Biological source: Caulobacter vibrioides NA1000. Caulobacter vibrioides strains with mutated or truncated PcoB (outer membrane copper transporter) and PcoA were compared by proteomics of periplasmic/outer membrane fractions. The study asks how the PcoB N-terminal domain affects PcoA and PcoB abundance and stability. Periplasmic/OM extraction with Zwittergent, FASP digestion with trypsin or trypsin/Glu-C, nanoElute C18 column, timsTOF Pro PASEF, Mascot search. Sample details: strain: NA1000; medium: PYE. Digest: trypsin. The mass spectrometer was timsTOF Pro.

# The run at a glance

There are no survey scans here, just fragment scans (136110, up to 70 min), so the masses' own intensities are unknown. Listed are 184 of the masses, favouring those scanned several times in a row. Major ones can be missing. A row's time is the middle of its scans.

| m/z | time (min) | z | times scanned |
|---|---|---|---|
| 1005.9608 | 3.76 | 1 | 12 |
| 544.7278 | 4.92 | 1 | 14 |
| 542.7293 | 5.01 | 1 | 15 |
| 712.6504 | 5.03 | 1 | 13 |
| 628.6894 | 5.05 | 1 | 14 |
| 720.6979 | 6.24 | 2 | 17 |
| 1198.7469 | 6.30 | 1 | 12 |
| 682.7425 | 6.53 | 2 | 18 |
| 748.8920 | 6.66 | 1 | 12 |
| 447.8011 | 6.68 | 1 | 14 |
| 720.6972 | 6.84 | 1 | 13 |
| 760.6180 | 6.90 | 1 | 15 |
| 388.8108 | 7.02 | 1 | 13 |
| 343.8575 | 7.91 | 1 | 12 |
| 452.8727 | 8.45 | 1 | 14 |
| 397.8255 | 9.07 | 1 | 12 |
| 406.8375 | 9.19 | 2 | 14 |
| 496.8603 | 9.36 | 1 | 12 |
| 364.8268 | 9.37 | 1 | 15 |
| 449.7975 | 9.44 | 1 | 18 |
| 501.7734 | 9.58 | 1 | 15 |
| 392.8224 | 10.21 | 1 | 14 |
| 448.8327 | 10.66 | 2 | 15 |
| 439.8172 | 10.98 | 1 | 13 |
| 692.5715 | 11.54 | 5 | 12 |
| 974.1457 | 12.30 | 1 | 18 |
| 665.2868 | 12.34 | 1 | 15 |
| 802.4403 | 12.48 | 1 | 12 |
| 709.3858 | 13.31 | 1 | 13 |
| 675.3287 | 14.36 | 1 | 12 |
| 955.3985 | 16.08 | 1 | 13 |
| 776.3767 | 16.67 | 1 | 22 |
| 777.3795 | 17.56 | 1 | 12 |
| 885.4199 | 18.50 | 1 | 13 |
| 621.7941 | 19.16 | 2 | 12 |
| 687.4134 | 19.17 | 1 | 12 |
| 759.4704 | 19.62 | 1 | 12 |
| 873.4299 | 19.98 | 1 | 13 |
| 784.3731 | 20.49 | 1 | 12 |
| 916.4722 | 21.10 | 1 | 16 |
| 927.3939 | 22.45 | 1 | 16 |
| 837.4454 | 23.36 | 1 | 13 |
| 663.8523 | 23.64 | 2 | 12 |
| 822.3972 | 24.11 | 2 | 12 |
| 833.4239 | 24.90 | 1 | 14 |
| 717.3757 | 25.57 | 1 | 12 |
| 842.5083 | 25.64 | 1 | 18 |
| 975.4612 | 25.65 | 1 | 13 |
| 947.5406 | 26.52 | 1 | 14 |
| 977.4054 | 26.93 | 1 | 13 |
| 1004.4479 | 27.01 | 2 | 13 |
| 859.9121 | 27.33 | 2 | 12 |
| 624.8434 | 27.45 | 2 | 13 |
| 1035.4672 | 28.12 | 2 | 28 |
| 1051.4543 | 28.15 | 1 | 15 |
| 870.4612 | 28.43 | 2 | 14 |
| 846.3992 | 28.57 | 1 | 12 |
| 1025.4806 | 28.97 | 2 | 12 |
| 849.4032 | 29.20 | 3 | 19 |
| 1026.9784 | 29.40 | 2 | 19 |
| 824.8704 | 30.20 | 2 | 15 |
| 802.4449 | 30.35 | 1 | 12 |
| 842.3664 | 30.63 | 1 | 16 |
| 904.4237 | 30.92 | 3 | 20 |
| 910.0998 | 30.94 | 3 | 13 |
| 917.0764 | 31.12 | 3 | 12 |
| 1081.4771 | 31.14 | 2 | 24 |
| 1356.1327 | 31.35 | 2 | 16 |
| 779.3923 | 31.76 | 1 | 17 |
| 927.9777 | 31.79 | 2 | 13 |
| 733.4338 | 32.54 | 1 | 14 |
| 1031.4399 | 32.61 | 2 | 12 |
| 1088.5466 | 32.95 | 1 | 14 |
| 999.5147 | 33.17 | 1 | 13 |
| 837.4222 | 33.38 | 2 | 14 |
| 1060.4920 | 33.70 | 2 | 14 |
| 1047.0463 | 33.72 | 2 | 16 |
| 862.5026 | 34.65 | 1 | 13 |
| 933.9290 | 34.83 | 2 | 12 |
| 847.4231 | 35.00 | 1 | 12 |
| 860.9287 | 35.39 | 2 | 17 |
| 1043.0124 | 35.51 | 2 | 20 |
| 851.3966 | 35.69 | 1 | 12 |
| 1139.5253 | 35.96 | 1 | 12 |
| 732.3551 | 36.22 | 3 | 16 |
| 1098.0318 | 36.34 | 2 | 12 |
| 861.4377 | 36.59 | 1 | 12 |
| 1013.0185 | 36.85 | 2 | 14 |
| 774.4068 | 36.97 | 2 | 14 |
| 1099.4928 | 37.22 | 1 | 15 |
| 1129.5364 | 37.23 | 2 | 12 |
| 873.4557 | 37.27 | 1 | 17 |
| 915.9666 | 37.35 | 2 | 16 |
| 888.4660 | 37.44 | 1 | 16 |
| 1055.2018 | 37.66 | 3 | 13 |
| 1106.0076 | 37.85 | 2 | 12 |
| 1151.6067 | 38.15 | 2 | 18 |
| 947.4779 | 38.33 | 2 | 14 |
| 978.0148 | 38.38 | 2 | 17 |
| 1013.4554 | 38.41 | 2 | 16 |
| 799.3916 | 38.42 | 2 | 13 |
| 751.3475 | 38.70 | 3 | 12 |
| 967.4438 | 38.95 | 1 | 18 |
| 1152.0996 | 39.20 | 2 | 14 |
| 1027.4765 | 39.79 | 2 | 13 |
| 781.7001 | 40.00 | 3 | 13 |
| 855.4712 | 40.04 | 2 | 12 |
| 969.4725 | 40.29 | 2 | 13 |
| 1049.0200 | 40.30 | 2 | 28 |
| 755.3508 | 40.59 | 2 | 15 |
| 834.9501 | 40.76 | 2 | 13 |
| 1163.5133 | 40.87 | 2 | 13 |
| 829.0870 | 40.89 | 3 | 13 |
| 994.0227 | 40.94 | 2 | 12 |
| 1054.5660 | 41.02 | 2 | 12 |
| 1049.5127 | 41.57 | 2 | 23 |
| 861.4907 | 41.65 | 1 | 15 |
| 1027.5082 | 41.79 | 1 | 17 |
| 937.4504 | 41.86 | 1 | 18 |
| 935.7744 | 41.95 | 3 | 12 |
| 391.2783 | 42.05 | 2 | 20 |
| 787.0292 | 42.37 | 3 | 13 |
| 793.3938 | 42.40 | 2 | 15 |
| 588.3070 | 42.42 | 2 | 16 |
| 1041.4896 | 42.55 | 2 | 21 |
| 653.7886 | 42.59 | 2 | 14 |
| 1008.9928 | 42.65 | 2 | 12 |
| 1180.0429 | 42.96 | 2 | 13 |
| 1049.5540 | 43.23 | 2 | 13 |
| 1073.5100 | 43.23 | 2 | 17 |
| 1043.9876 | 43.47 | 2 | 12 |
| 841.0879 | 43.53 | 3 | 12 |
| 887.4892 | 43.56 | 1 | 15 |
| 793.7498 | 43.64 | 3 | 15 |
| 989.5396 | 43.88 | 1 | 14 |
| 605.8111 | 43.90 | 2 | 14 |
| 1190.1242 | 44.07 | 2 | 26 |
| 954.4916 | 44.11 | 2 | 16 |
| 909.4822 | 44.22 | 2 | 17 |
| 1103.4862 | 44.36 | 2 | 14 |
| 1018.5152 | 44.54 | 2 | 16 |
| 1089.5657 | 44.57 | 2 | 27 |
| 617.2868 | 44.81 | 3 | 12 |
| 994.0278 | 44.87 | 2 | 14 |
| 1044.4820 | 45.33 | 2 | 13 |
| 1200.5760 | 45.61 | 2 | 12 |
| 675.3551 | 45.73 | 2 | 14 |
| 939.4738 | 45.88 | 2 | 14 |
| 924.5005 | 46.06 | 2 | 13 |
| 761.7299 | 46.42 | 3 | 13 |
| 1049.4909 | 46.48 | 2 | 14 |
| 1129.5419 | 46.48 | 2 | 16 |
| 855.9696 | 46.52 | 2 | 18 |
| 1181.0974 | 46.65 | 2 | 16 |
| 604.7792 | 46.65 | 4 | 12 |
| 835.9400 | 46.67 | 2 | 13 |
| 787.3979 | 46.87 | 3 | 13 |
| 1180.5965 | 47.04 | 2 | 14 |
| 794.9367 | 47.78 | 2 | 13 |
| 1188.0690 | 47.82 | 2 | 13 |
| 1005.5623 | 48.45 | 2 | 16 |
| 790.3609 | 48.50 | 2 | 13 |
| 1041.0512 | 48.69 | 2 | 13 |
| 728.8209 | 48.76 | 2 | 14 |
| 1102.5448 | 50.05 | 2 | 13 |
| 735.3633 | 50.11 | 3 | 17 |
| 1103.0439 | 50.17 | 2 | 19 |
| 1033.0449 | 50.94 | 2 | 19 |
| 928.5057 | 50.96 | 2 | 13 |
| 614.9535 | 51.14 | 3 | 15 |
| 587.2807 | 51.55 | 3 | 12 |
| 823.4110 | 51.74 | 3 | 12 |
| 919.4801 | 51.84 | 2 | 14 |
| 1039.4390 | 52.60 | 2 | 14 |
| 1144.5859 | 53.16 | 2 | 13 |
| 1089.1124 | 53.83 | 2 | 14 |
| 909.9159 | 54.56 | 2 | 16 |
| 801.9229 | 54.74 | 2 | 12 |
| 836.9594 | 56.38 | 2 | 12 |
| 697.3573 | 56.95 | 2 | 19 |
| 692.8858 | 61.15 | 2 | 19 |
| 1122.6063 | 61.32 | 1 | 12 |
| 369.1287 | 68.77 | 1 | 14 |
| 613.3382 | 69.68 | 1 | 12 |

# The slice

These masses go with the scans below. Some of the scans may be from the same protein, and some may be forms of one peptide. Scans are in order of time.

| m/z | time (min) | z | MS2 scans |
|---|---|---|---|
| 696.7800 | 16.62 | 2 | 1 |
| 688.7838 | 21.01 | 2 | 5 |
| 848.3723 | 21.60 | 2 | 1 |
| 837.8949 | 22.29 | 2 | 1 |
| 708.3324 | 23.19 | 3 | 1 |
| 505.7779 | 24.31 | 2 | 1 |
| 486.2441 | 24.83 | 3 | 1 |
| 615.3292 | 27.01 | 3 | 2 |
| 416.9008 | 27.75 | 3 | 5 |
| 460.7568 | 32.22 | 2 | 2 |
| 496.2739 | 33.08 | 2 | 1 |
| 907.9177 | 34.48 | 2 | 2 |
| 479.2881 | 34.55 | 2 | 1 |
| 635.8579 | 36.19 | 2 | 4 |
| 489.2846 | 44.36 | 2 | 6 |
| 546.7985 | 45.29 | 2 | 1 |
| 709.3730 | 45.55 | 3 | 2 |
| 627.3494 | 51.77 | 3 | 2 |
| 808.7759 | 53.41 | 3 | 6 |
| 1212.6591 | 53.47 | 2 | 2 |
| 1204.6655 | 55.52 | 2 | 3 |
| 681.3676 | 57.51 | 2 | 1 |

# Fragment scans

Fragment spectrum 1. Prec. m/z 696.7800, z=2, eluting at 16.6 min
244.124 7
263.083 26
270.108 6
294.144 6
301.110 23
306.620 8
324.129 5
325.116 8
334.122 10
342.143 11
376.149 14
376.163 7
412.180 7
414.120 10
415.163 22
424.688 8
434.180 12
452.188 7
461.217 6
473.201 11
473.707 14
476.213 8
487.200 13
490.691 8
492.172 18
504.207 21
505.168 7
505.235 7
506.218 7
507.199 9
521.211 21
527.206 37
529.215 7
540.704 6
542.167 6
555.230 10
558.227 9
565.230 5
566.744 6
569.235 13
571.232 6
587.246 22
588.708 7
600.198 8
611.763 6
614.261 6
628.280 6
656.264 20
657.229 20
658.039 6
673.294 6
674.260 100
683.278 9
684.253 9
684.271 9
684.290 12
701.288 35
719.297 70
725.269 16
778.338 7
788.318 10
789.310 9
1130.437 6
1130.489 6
Interpretation: EVM[Oxidation]GATNPENADE
Estimated confidence: confident
Also possible: none in contention
Source protein: Nucleoside diphosphate kinase (ndk, B8GW43)
What each peak is: y6 = 674.260; b7 = 719.297; internal-PENAD = 527.206; b7-H2O = 701.288; y2 = 263.083; internal-NAD = 301.110; b6-H2O = 587.246; b4-H2O = 415.163; b5 = 504.207; y6-NH3 = 657.229; y6-H2O = 656.264; b3 = 376.149; y3 = 334.122; y7 = 788.318; a5 = 476.213; internal-PENA = 412.180; b11 = 1130.489

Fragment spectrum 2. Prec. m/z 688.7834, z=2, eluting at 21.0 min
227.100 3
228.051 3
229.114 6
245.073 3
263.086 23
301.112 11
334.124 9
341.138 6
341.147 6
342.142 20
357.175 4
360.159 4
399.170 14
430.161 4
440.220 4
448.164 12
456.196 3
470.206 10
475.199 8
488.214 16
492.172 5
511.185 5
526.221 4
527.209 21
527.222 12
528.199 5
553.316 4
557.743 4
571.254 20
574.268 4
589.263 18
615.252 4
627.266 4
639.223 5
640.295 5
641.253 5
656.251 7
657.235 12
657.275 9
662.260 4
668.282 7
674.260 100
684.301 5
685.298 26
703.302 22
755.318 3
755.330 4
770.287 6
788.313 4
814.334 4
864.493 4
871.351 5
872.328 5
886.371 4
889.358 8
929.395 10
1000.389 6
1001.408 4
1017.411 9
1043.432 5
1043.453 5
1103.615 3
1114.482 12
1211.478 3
Against scan 1, this peptide measures about 15.99 Da lighter. The peaks in common include that scan's y2, y3, y6 and y7. Shifted by that mass: scan 1's b3 to 360.159, b5 to 488.214, b7 to 703.302, b11 to 1114.482.
Interpretation: EVMGATNPENADE
Estimated confidence: confident
Also possible: none in contention
Source protein: Nucleoside diphosphate kinase (ndk, B8GW43)
What each peak is: y6 = 674.260; b7-H2O = 685.298; y2 = 263.086; b7 = 703.302; internal-PENAD = 527.209; b6-H2O = 571.254; b3-H2O = 342.142; b6 = 589.263; b5 = 488.214; b4-H2O = 399.170; b11 = 1114.482; y4 = 448.164; y6-NH3 = 657.235; internal-NAD = 301.112; b9 = 929.395; b5-H2O = 470.206; y10 = 1017.411; y3 = 334.124; y8 = 889.358; y6-H2O = 656.251; internal-NPE = 341.147; y7-H2O = 770.287; y10-NH3 = 1000.389; b10 = 1043.453; y8-NH3 = 872.328; y8-H2O = 871.351; y7 = 788.313; b3 = 360.159; y4-H2O = 430.161; b12-H2O = 1211.478; internal-PE = 227.100; y2-H2O = 245.073

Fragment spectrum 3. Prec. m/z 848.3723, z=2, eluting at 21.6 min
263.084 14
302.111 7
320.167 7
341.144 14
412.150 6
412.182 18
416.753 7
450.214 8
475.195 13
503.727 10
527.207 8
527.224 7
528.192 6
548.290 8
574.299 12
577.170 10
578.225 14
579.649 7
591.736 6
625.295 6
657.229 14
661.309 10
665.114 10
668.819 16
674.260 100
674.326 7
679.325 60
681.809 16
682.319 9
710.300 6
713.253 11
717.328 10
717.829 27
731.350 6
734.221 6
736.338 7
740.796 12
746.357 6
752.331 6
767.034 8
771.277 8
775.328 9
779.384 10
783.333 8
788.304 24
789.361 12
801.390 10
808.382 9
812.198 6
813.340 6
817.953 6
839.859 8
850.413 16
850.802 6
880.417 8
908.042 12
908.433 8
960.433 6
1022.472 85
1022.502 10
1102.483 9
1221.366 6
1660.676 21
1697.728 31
Against scan 2, the neutral mass is about 319.18 Da heavier. Shared peaks include scan 2's y2, y6 and y7. Moved by the same mass: that scan's b3 to 679.325 (b5 here), b6 to 908.433 (b8 here), b7 to 1022.472 (b9 here).
Interpretation: YREVMGATNPENADE
Estimated confidence: confident
Also possible: none in contention
Source protein: Nucleoside diphosphate kinase (ndk, B8GW43)
What each peak is: y6 = 674.260; b9 = 1022.472; b5 = 679.325; y7 = 788.304; internal-PENA = 412.182; b12^2 = 681.809; internal-NPE = 341.144; y6-NH3 = 657.229; y2 = 263.084; b7-H2O = 789.361; b13^2 = 717.328; b5-H2O = 661.309; b10-NH3 = 1102.483; precursor-NH3^2 = 839.859; b8 = 908.433; b4 = 548.290; internal-PENAD = 527.207; y7-NH3 = 771.277; b2 = 320.167; b6 = 736.338

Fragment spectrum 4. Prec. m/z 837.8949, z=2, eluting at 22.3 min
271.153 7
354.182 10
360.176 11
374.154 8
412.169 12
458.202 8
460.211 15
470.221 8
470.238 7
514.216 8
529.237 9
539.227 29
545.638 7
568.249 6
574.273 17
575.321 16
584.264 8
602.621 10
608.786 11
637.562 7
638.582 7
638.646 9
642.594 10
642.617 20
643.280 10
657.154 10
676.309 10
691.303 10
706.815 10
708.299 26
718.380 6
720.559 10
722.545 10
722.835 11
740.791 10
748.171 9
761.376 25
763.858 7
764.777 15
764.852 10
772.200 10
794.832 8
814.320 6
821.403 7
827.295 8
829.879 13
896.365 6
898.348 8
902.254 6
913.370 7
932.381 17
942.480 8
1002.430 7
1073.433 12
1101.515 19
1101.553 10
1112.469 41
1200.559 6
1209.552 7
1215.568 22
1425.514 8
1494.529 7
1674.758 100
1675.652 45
Interpretation: VMGATNPENADEGTIR
Estimated confidence: likely
Also possible: none in contention
Source protein: Nucleoside diphosphate kinase (ndk, B8GW43), if the peptide is right
What each peak is: y7 = 761.376; y11 = 1215.568; y10 = 1101.515; b6 = 574.273; y5 = 575.321; y14^2 = 722.835

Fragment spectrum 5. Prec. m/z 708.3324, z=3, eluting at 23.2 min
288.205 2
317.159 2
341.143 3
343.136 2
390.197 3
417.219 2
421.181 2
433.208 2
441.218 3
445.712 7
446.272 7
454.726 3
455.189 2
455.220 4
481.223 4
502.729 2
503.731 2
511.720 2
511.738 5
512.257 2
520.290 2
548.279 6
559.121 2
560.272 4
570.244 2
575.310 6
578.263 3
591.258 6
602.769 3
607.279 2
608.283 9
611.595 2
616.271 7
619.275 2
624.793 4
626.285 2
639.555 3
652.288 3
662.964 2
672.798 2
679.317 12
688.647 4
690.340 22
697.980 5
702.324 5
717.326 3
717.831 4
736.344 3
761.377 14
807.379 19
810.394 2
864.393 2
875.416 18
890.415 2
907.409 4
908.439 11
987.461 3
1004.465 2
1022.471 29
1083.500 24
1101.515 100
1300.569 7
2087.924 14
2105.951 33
Against scan 3, this peptide measures about 427.25 Da heavier. The peaks in common include that scan's b4, b5, b6, b8, b9 and b13^2. Moved by the same mass: that scan's y2 to 690.340 (y6 here), y6 to 1101.515 (y10 here).
Interpretation: YREVMGATNPENADEGTIR
Estimated confidence: confident
Also possible: none in contention
Source protein: Nucleoside diphosphate kinase (ndk, B8GW43)
What each peak is: y10 = 1101.515; b9 = 1022.471; y10-H2O = 1083.500; y6 = 690.340; b7 = 807.379; y8 = 875.416; y7 = 761.377; b5 = 679.317; b8 = 908.439; y11^2 = 608.283; b8-H2O^2 = 445.712; y4 = 446.272; b11-NH3^2 = 616.271; y5 = 575.310; b4 = 548.279; precursor-H2O^3 = 702.324; b9^2 = 511.738; b11^2 = 624.793; b10^2 = 560.272; b13^2 isotope = 717.831; internal-NPE = 341.143; b8^2 = 454.726; b13^2 = 717.326; b6 = 736.344; internal-NPEN = 455.189; b12-H2O^2 = 672.798; b8-H2O = 890.415; y9 = 1004.465; a4 = 520.290; y9^2 = 502.729; y2 = 288.205

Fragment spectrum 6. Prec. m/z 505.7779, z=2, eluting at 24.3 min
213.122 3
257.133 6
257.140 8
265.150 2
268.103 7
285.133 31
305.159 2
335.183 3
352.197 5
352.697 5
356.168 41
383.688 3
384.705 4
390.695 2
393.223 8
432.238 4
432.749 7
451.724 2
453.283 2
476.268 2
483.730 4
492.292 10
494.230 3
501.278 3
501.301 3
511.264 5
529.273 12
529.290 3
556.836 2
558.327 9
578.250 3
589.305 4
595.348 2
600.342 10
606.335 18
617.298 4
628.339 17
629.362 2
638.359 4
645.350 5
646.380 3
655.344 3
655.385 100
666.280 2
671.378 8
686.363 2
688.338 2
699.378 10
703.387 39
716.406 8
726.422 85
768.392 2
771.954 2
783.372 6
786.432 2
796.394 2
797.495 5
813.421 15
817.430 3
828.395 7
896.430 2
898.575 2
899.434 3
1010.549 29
Interpretation: FHAPGGLGVR
Estimated confidence: likely
Also possible: none in contention
Source protein: Biotin carboxylase (CCNA_01961, A0A0H3CAS3), if the peptide is right
What each peak is: y7 = 655.385; y8 = 726.422; b3 = 356.168; b2 = 285.133; precursor = 1010.549; y6 = 558.327; a2 = 257.140; y9^2 = 432.238; y7-NH3 = 638.359; y5 = 501.301

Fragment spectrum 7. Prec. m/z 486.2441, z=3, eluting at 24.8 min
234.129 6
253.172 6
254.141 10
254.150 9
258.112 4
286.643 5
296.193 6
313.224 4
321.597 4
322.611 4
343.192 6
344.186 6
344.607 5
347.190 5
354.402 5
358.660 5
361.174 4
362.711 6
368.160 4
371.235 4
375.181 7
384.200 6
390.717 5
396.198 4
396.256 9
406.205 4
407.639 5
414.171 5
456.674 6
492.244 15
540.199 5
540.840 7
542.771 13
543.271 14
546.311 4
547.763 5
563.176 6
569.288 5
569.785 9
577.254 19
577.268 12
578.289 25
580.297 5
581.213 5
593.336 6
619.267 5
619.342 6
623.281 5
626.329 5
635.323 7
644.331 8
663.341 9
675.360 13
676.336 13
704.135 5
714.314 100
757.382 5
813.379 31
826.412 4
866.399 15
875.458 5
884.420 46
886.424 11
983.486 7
Interpretation: MGIATVAVHSEADR
Estimated confidence: confident
Also possible: none in contention
Source protein: Biotin carboxylase (CCNA_01961, A0A0H3CAS3)
What each peak is: y6 = 714.314; y8 = 884.420; y7 = 813.379; y11^2 = 578.289; y5 = 577.254; y8-H2O = 866.399; y9^2 = 492.244; y10^2 isotope = 543.271; y10^2 = 542.771; y13^2 = 663.341; y9 = 983.486; y11-H2O^2 = 569.288; b7-H2O = 626.329

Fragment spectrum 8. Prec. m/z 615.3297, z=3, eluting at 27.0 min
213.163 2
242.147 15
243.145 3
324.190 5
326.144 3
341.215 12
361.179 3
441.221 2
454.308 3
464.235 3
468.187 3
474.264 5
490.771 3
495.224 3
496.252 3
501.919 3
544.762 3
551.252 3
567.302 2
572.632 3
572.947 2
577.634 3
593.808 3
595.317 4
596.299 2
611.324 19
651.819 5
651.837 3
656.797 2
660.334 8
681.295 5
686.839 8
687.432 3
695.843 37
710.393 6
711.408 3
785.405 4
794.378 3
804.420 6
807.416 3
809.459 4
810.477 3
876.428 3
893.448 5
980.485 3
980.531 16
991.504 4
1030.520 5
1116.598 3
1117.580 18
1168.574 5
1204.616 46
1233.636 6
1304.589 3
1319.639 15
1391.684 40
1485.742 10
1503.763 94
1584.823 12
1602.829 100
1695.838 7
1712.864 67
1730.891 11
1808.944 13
Interpretation: LQVIADSHGNVVHLGER
Estimated confidence: confident
Also possible: none in contention
Source protein: Biotin carboxylase (CCNA_01961, A0A0H3CAS3)
What each peak is: y15 = 1602.829; y14 = 1503.763; y16-H2O = 1712.864; y11 = 1204.616; y13^2 = 695.843; y5 = 611.324; y10 = 1117.580; y9 = 980.531; b2 = 242.147; y12 = 1319.639; b3 = 341.215; y15-H2O = 1584.823; y16 = 1730.891; y14-H2O = 1485.742; y13-H2O^2 = 686.839; y12^2 = 660.334; b12 = 1233.636; y6 = 710.393; y12-NH3^2 = 651.819; y4 = 474.264; b3-NH3 = 324.190; y7 = 809.459; y16^3 = 577.634; y9^2 = 490.771; y3 = 361.179; b4 = 454.308; y11-H2O^2 = 593.808

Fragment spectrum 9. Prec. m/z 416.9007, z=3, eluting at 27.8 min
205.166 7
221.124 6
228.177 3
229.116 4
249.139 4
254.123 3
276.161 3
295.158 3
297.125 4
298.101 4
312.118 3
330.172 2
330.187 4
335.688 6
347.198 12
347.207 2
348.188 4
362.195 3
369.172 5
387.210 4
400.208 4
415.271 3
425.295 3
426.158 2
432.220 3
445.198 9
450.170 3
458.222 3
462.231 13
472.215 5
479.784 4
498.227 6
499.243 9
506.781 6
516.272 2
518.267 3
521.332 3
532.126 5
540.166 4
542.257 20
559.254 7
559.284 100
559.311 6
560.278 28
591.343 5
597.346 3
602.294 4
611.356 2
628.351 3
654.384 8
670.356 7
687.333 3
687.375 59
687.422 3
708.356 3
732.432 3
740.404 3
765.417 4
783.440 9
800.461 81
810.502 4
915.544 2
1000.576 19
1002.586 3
Interpretation: TFSIIKPDATR
Estimated confidence: confident
Also possible: none in contention
Source protein: Nucleoside diphosphate kinase (ndk, B8GW43)
What each peak is: y5 = 559.284; y7 = 800.461; y6 = 687.375; y5-NH3 = 542.257; y9 = 1000.576; y4 = 462.231; y7-NH3 = 783.440; y4-NH3 = 445.198; y6-NH3 = 670.356; y2 = 276.161; y3 = 347.207; y3-NH3 = 330.172

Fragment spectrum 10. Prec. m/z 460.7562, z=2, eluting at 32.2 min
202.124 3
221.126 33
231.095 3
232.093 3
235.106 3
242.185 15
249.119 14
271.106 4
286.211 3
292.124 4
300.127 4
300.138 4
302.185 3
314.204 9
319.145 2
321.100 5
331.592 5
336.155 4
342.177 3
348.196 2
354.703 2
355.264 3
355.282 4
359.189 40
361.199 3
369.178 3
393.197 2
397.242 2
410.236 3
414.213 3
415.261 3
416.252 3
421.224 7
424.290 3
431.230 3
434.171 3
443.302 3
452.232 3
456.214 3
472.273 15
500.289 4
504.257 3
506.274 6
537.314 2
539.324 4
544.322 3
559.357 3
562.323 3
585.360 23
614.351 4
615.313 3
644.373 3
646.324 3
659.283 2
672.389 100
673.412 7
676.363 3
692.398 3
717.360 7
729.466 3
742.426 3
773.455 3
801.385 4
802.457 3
Relative to scan 9, the neutral mass is about 328.18 Da lighter. Moved by the same mass: scan 9's y5 to 231.095 (y2 here), y6 to 359.189 (y3 here), y7 to 472.273 (y4 here), y9 to 672.389 (y6 here).
Interpretation: TFSIIKPD
Estimated confidence: confident
Also possible: none in contention
Source protein: Nucleoside diphosphate kinase (ndk, B8GW43)
What each peak is: y6 = 672.389; y3 = 359.189; a2 = 221.126; y5 = 585.360; y4 = 472.273; internal-IK = 242.185; b2 = 249.119; internal-SII = 314.204; b3 = 336.155; y2 = 231.095; b5-H2O = 544.322; b5 = 562.323; y7^2 = 410.236; b4-H2O = 431.230; internal-FS = 235.106

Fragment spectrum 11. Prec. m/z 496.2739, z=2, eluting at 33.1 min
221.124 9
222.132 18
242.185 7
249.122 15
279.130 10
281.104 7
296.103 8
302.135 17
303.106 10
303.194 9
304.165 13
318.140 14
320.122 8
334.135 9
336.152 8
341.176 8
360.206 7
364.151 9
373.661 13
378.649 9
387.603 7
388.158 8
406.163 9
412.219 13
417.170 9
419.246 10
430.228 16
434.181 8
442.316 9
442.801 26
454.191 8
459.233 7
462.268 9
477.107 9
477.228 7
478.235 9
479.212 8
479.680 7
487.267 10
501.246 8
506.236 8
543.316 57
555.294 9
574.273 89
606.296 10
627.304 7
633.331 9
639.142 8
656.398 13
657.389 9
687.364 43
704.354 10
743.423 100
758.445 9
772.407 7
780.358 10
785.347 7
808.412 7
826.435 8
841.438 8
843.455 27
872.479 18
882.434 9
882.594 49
Compared with scan 10, the neutral mass is about 71.04 Da heavier. Recurring here: scan 10's b2 and b3. Shifted by that mass: that scan's y2 to 302.135 (y3 here), y3 to 430.228 (y4 here), y4 to 543.316 (y5 here), y5 to 656.398 (y6 here), y6 to 743.423 (y7 here).
Interpretation: TFSIIKPDA
Estimated confidence: confident
Also possible: none in contention
Source protein: Nucleoside diphosphate kinase (ndk, B8GW43)
What each peak is: y7 = 743.423; y5 = 543.316; y8-H2O = 872.479; y3 = 302.135; y4 = 430.228; b2 = 249.122; b3-H2O = 318.140; y4-H2O = 412.219; y6 = 656.398; precursor-H2O^2 = 487.267; b3 = 336.152

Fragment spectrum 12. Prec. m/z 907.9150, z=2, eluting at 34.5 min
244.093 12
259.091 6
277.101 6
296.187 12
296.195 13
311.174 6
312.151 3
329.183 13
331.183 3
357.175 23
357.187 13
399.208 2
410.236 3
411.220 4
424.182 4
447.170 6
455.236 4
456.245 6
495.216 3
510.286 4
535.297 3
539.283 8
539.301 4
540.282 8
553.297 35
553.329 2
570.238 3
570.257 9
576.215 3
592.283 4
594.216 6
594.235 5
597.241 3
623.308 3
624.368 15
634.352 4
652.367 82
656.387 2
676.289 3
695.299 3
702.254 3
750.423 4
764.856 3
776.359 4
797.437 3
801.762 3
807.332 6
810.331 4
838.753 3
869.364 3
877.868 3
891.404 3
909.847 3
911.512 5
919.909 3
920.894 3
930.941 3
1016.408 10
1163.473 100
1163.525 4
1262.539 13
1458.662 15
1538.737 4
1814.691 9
Interpretation: DAGIPVVPGSDGGVSTEEE
Estimated confidence: probable
Also possible: none in contention
Source protein: Biotin carboxylase (CCNA_01961, A0A0H3CAS3)
What each peak is: y12 = 1163.473; b7 = 652.367; b6 = 553.297; b4 = 357.175; a7 = 624.368; y15 = 1458.662; internal-PVV = 296.195; y13 = 1262.539; a4 = 329.183; b3 = 244.093; y8 = 807.332; y2 = 277.101; y2-H2O = 259.091; internal-STEE = 447.170; y5 = 594.216; b7-H2O = 634.352; b17 = 1538.737; y5-H2O = 576.215; b6-H2O = 535.297

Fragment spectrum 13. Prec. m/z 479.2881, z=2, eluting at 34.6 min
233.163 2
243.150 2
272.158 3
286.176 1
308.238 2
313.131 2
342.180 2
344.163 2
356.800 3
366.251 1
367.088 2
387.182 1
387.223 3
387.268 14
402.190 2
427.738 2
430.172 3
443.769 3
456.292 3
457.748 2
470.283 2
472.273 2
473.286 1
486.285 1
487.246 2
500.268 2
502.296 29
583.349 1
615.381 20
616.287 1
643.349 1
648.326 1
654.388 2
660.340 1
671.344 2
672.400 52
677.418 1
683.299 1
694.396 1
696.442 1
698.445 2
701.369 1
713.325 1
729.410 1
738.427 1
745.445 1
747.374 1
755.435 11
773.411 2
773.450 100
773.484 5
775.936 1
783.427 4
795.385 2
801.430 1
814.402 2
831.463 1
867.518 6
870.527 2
Interpretation: AITGIDLVR
Estimated confidence: confident
Also possible: none in contention
Source protein: Biotin carboxylase (CCNA_01961, A0A0H3CAS3)
What each peak is: y7 = 773.450; y6 = 672.400; y4 = 502.296; y5 = 615.381; y3 = 387.268; y7-H2O = 755.435; y8^2 = 443.769; y7^2 = 387.223; internal-ITG = 272.158; precursor-H2O^2 = 470.283; y6-H2O = 654.388; b3 = 286.176

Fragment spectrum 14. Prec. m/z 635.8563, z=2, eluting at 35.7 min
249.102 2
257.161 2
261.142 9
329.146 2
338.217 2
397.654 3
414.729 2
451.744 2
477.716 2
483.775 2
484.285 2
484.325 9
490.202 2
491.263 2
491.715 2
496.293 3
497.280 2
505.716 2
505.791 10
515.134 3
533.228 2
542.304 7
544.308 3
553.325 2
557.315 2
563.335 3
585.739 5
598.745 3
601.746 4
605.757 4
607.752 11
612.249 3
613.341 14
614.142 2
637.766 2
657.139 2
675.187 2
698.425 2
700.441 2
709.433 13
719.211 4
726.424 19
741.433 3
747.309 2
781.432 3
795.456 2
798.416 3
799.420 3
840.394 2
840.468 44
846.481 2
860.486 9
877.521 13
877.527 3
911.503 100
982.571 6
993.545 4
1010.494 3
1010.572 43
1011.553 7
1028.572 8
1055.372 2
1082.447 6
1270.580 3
Interpretation: RNLTGAINAVIE
Estimated confidence: confident
Also possible: none in contention
Source protein: Nucleoside diphosphate kinase (ndk, B8GW43)
What each peak is: b9 = 911.503; b8 = 840.468; b10 = 1010.572; b7 = 726.424; b6 = 613.341; b10^2 = 505.791; y2 = 261.142; b5 = 542.304; a10 = 982.571; b10-NH3 = 993.545; a7 = 698.425; b11-H2O^2 = 553.325; b10-NH3^2 = 497.280

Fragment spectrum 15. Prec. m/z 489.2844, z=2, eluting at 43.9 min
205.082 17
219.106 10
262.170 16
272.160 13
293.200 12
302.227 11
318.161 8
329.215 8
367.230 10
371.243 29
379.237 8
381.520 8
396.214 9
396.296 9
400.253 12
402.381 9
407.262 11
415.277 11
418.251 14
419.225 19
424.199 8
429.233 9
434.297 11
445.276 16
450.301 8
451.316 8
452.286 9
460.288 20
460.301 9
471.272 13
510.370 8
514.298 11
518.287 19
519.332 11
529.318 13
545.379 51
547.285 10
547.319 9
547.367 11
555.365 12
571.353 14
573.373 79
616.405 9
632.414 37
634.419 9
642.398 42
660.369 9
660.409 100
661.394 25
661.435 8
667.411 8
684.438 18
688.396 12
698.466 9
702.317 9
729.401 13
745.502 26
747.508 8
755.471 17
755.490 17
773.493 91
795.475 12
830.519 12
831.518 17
Interpretation: KLFALSIGE
Estimated confidence: confident
Also possible: none in contention
Source protein: Nucleoside diphosphate kinase (ndk, B8GW43)
What each peak is: b6 = 660.409; b7 = 773.493; b5 = 573.373; a5 = 545.379; b6-H2O = 642.398; a6 = 632.414; b3-H2O = 371.243; a7 = 745.502; b4 = 460.288; y5 = 518.287; y2 = 205.082; b7-H2O = 755.490; internal-ALS = 272.160; b5-H2O = 555.365; b8 = 830.519; y3 = 318.161

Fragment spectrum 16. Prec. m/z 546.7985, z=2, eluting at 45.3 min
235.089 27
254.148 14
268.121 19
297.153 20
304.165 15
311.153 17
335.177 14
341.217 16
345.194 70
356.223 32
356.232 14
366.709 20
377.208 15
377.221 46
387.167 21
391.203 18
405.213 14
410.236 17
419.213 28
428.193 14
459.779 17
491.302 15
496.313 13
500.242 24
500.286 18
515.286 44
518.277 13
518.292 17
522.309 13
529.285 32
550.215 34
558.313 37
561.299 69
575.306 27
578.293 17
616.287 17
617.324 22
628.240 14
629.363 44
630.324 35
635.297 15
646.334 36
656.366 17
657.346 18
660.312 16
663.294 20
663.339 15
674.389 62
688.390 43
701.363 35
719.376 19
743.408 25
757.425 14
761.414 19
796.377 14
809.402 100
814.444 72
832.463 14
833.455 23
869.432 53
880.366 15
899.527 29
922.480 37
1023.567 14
Interpretation: AIGYLGVGTIE
Estimated confidence: confident
Also possible: none in contention
Source protein: Biotin carboxylase (CCNA_01961, A0A0H3CAS3)
What each peak is: b9-H2O = 814.444; b7 = 674.389; a4 = 377.221; y7 = 688.390; y4 = 419.213; y6 = 575.306; y8-H2O = 833.455; b5-H2O = 500.286; b5 = 518.292; b7-H2O = 656.366; b4 = 405.213; b9 = 832.463; y5 = 518.277

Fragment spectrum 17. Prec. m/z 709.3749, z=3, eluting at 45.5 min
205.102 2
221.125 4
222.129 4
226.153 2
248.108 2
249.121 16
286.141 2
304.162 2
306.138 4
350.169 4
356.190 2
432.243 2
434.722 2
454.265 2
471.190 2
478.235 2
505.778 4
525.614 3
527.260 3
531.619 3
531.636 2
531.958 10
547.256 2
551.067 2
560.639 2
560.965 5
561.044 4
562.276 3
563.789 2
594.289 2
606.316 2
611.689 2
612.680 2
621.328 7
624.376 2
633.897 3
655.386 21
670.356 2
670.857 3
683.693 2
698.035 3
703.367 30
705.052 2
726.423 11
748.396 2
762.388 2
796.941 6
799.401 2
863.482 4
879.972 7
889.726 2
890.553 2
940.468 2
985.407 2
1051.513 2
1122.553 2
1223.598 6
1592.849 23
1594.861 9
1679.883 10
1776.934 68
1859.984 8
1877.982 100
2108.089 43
Interpretation: TFTPSPGVITDFHAPGGLGVR
Estimated confidence: confident
Also possible: none in contention
Source protein: Biotin carboxylase (CCNA_01961, A0A0H3CAS3)
What each peak is: y19 = 1877.982; y18 = 1776.934; precursor-H2O^3 = 703.367; y16 = 1592.849; y7 = 655.386; b2 = 249.121; y8 = 726.423; y17 = 1679.883; y19-H2O = 1859.984; y18-H2O^2 = 879.972; b3 = 350.169; a2 = 221.125; y10^2 = 505.778; y9 = 863.482; y13^2 isotope = 670.857; y9^2 = 432.243; y13^2 = 670.356; y15^2 = 748.396; internal-TPS = 286.141

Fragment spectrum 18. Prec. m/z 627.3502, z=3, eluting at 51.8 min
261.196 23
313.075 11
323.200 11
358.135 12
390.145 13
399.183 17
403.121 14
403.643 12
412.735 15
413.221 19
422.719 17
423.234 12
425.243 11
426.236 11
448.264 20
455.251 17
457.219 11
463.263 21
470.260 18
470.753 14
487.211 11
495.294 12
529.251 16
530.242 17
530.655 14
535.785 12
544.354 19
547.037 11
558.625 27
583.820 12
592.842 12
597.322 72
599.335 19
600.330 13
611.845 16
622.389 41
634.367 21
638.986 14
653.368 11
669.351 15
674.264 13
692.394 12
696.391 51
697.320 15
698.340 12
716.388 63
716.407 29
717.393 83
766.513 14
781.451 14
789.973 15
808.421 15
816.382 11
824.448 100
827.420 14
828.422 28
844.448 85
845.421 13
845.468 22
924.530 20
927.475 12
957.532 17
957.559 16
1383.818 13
Interpretation: TAEPVVVQVLQGDNAVLK
Estimated confidence: confident
Also possible: none in contention
Source protein: Nucleoside diphosphate kinase (ndk, B8GW43)
What each peak is: b8 = 824.448; y8 = 844.448; b6 = 597.322; y7 = 716.388; b7 = 696.391; internal-PVVVQV = 622.389; y16-H2O^2 = 845.468; y9-H2O^2 = 470.260; y9 = 957.532; b4 = 399.183; y15^2 = 789.973; y9-NH3^2 = 470.753; y15-NH3^2 = 781.451; y8-NH3 = 827.420; internal-GDNA = 358.135; y11-H2O^2 = 583.820; y11^2 = 592.842

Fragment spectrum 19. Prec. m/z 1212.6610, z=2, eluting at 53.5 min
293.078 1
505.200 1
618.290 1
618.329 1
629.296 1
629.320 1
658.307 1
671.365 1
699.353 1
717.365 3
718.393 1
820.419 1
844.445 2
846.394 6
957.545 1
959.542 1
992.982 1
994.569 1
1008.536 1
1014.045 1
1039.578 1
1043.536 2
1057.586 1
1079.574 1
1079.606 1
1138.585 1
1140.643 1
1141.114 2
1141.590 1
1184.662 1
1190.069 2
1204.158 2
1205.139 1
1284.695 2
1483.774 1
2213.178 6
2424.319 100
Compared with scan 18, this peptide measures about 544.28 Da heavier. The peaks in common include that scan's y8 and y9. Moved by the same mass: scan 18's b6 to 1141.590 (b11 here).
Interpretation: LVGQM[Oxidation]TAEPVVVQVLQGDNAVLK
Estimated confidence: probable
Also possible: none in contention
Source protein: Nucleoside diphosphate kinase (ndk, B8GW43)
What each peak is: precursor = 2424.319; b8 = 846.394; b7 = 717.365; precursor-NH3^2 = 1204.158; y8 = 844.445; b6-NH3 = 629.296; b11 = 1141.590; y11 = 1184.662; b7-H2O = 699.353; y9 = 957.545; y19^2 = 1014.045; y10-NH3 = 1039.578

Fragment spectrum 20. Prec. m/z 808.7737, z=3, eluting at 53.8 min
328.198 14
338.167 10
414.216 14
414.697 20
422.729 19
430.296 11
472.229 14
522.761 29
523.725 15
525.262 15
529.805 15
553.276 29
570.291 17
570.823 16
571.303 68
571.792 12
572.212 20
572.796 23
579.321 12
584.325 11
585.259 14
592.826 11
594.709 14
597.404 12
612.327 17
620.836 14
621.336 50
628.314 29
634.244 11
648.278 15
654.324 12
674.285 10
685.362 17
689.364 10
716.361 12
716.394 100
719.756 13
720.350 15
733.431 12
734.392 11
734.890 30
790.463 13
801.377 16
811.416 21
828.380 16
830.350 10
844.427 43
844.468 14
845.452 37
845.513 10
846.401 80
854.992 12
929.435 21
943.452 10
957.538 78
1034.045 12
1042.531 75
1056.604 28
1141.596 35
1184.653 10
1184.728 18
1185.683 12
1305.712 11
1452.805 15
Same neutral mass as scan 19, in a different charge state and at about the same time. Shared peaks include scan 19's b8, b11, y9 and y11.
Interpretation: LVGQM[Oxidation]TAEPVVVQVLQGDNAVLK
Estimated confidence: probable
Also possible: none in contention
Source protein: Nucleoside diphosphate kinase (ndk, B8GW43)
What each peak is: y7 = 716.394; b8 = 846.401; y9 = 957.538; b10 = 1042.531; b11 = 1141.596; b6-H2O = 628.314; y10 = 1056.604; y8^2 = 422.729; b8-H2O = 828.380; y8-NH3^2 = 414.216; y8 = 844.468; y11-NH3^2 = 584.325; y4 = 430.296; y11^2 = 592.826; y11 = 1184.653; b9 = 943.452

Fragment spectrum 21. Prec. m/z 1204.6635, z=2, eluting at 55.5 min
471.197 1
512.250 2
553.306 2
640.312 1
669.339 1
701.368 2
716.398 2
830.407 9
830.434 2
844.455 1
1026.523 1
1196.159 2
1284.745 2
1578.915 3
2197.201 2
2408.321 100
Against scan 20, this peptide measures about 15.99 Da lighter. The peaks in common include that scan's y7 and y8. Moved by the same mass: scan 20's b8 to 830.407, b10 to 1026.523.
Interpretation: LVGQMTAEPVVVQVLQGDNAVLK
Estimated confidence: possible
Also possible: none in contention
Source protein: Nucleoside diphosphate kinase (ndk, B8GW43), if the peptide is right
What each peak is: precursor = 2408.321; b8 = 830.407; y15 = 1578.915; b7 = 701.368; y7 = 716.398; precursor-NH3^2 = 1196.159; b5-NH3 = 512.250; y8 = 844.455; b10 = 1026.523

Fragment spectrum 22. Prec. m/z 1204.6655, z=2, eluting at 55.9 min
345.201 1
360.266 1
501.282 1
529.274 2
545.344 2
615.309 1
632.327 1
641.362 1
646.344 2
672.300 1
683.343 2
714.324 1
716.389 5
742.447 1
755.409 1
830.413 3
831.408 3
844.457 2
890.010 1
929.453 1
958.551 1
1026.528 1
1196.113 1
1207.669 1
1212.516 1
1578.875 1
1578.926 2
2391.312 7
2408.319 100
Relative to scan 20, this peptide measures about 15.98 Da lighter. Shared peaks include that scan's y7 and y8. Shifted by that mass: scan 20's b8 to 830.413, b10 to 1026.528.
Interpretation: LVGQMTAEPVVVQVLQGDNAVLK
Estimated confidence: probable
Also possible: none in contention
Source protein: Nucleoside diphosphate kinase (ndk, B8GW43)
What each peak is: precursor = 2408.319; y7 = 716.389; b8 = 830.413; y15 = 1578.926; b5 = 529.274; y8 = 844.457; b10 = 1026.528; y6-H2O = 641.362; y17^2 = 890.010

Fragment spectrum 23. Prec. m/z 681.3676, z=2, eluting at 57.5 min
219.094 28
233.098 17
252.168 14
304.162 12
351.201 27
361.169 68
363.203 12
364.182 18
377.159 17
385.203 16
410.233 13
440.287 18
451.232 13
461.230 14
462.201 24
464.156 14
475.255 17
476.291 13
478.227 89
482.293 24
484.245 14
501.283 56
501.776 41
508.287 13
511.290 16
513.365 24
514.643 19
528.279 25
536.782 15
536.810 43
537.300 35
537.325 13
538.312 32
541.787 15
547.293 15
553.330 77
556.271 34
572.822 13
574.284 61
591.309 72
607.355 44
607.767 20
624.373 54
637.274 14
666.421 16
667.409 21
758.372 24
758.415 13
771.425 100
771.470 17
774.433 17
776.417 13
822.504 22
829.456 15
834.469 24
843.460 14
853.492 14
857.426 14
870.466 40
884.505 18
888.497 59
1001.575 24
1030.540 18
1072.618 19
Interpretation: SYLNIPSIIAAAE
Estimated confidence: confident
Also possible: none in contention
Source protein: Biotin carboxylase (CCNA_01961, A0A0H3CAS3)
What each peak is: y8 = 771.425; b4 = 478.227; internal-PSIIAA = 553.330; b5 = 591.309; y4 = 361.169; b5-NH3 = 574.284; b8 = 888.497; b8-H2O = 870.466; y2 = 219.094; internal-PSIIA = 482.293; b9 = 1001.575; b7-NH3 = 758.372; b10 = 1072.618; b3 = 364.182; y9 = 884.505

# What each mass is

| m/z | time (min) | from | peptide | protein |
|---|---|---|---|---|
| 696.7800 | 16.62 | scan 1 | EVM[Oxidation]GATNPENADE | ndk |
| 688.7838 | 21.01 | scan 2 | EVMGATNPENADE | ndk |
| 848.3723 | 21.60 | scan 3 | YREVMGATNPENADE | ndk |
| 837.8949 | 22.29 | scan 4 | VMGATNPENADEGTIR (uncertain) | ndk, if the peptide is right |
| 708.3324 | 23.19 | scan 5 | YREVMGATNPENADEGTIR | ndk |
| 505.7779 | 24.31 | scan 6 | FHAPGGLGVR (uncertain) | Biotin carboxylase (A0A0H3CAS3), if the peptide is right |
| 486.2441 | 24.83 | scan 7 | MGIATVAVHSEADR | Biotin carboxylase (A0A0H3CAS3) |
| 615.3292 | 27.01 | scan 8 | LQVIADSHGNVVHLGER | Biotin carboxylase (A0A0H3CAS3) |
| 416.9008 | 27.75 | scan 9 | TFSIIKPDATR | ndk |
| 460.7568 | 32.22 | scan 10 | TFSIIKPD | ndk |
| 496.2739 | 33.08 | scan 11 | TFSIIKPDA | ndk |
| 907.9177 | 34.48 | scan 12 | DAGIPVVPGSDGGVSTEEE | Biotin carboxylase (A0A0H3CAS3) |
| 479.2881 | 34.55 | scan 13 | AITGIDLVR | Biotin carboxylase (A0A0H3CAS3) |
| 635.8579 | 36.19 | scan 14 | RNLTGAINAVIE | ndk |
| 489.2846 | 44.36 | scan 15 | KLFALSIGE | ndk |
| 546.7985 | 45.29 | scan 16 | AIGYLGVGTIE | Biotin carboxylase (A0A0H3CAS3) |
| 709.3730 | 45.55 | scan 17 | TFTPSPGVITDFHAPGGLGVR | Biotin carboxylase (A0A0H3CAS3) |
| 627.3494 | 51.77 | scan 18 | TAEPVVVQVLQGDNAVLK | ndk |
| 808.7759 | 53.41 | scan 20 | LVGQM[Oxidation]TAEPVVVQVLQGDNAVLK | ndk |
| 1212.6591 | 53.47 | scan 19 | LVGQM[Oxidation]TAEPVVVQVLQGDNAVLK | ndk |
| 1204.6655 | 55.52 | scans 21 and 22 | LVGQMTAEPVVVQVLQGDNAVLK | ndk |
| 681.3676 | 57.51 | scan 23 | SYLNIPSIIAAAE | Biotin carboxylase (A0A0H3CAS3) |

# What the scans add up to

- Scans 1, 2, 3, 5, 9, 10, 11, 14, 15, 18, 19, 20 and 22: 10 peptides of Nucleoside diphosphate kinase (ndk, B8GW43). These scans cover residues 5-27 and 62-112 of its 139 residues. Scans 4 and 21 may belong here too.
- Scans 7, 8, 12, 13, 16, 17 and 23: 7 peptides of Biotin carboxylase (CCNA_01961, A0A0H3CAS3). These scans cover residues 24-37, 59-71, 125-143, 211-227, 265-275, 301-309 and 345-365 of its 448 residues. Scan 6 may belong here too.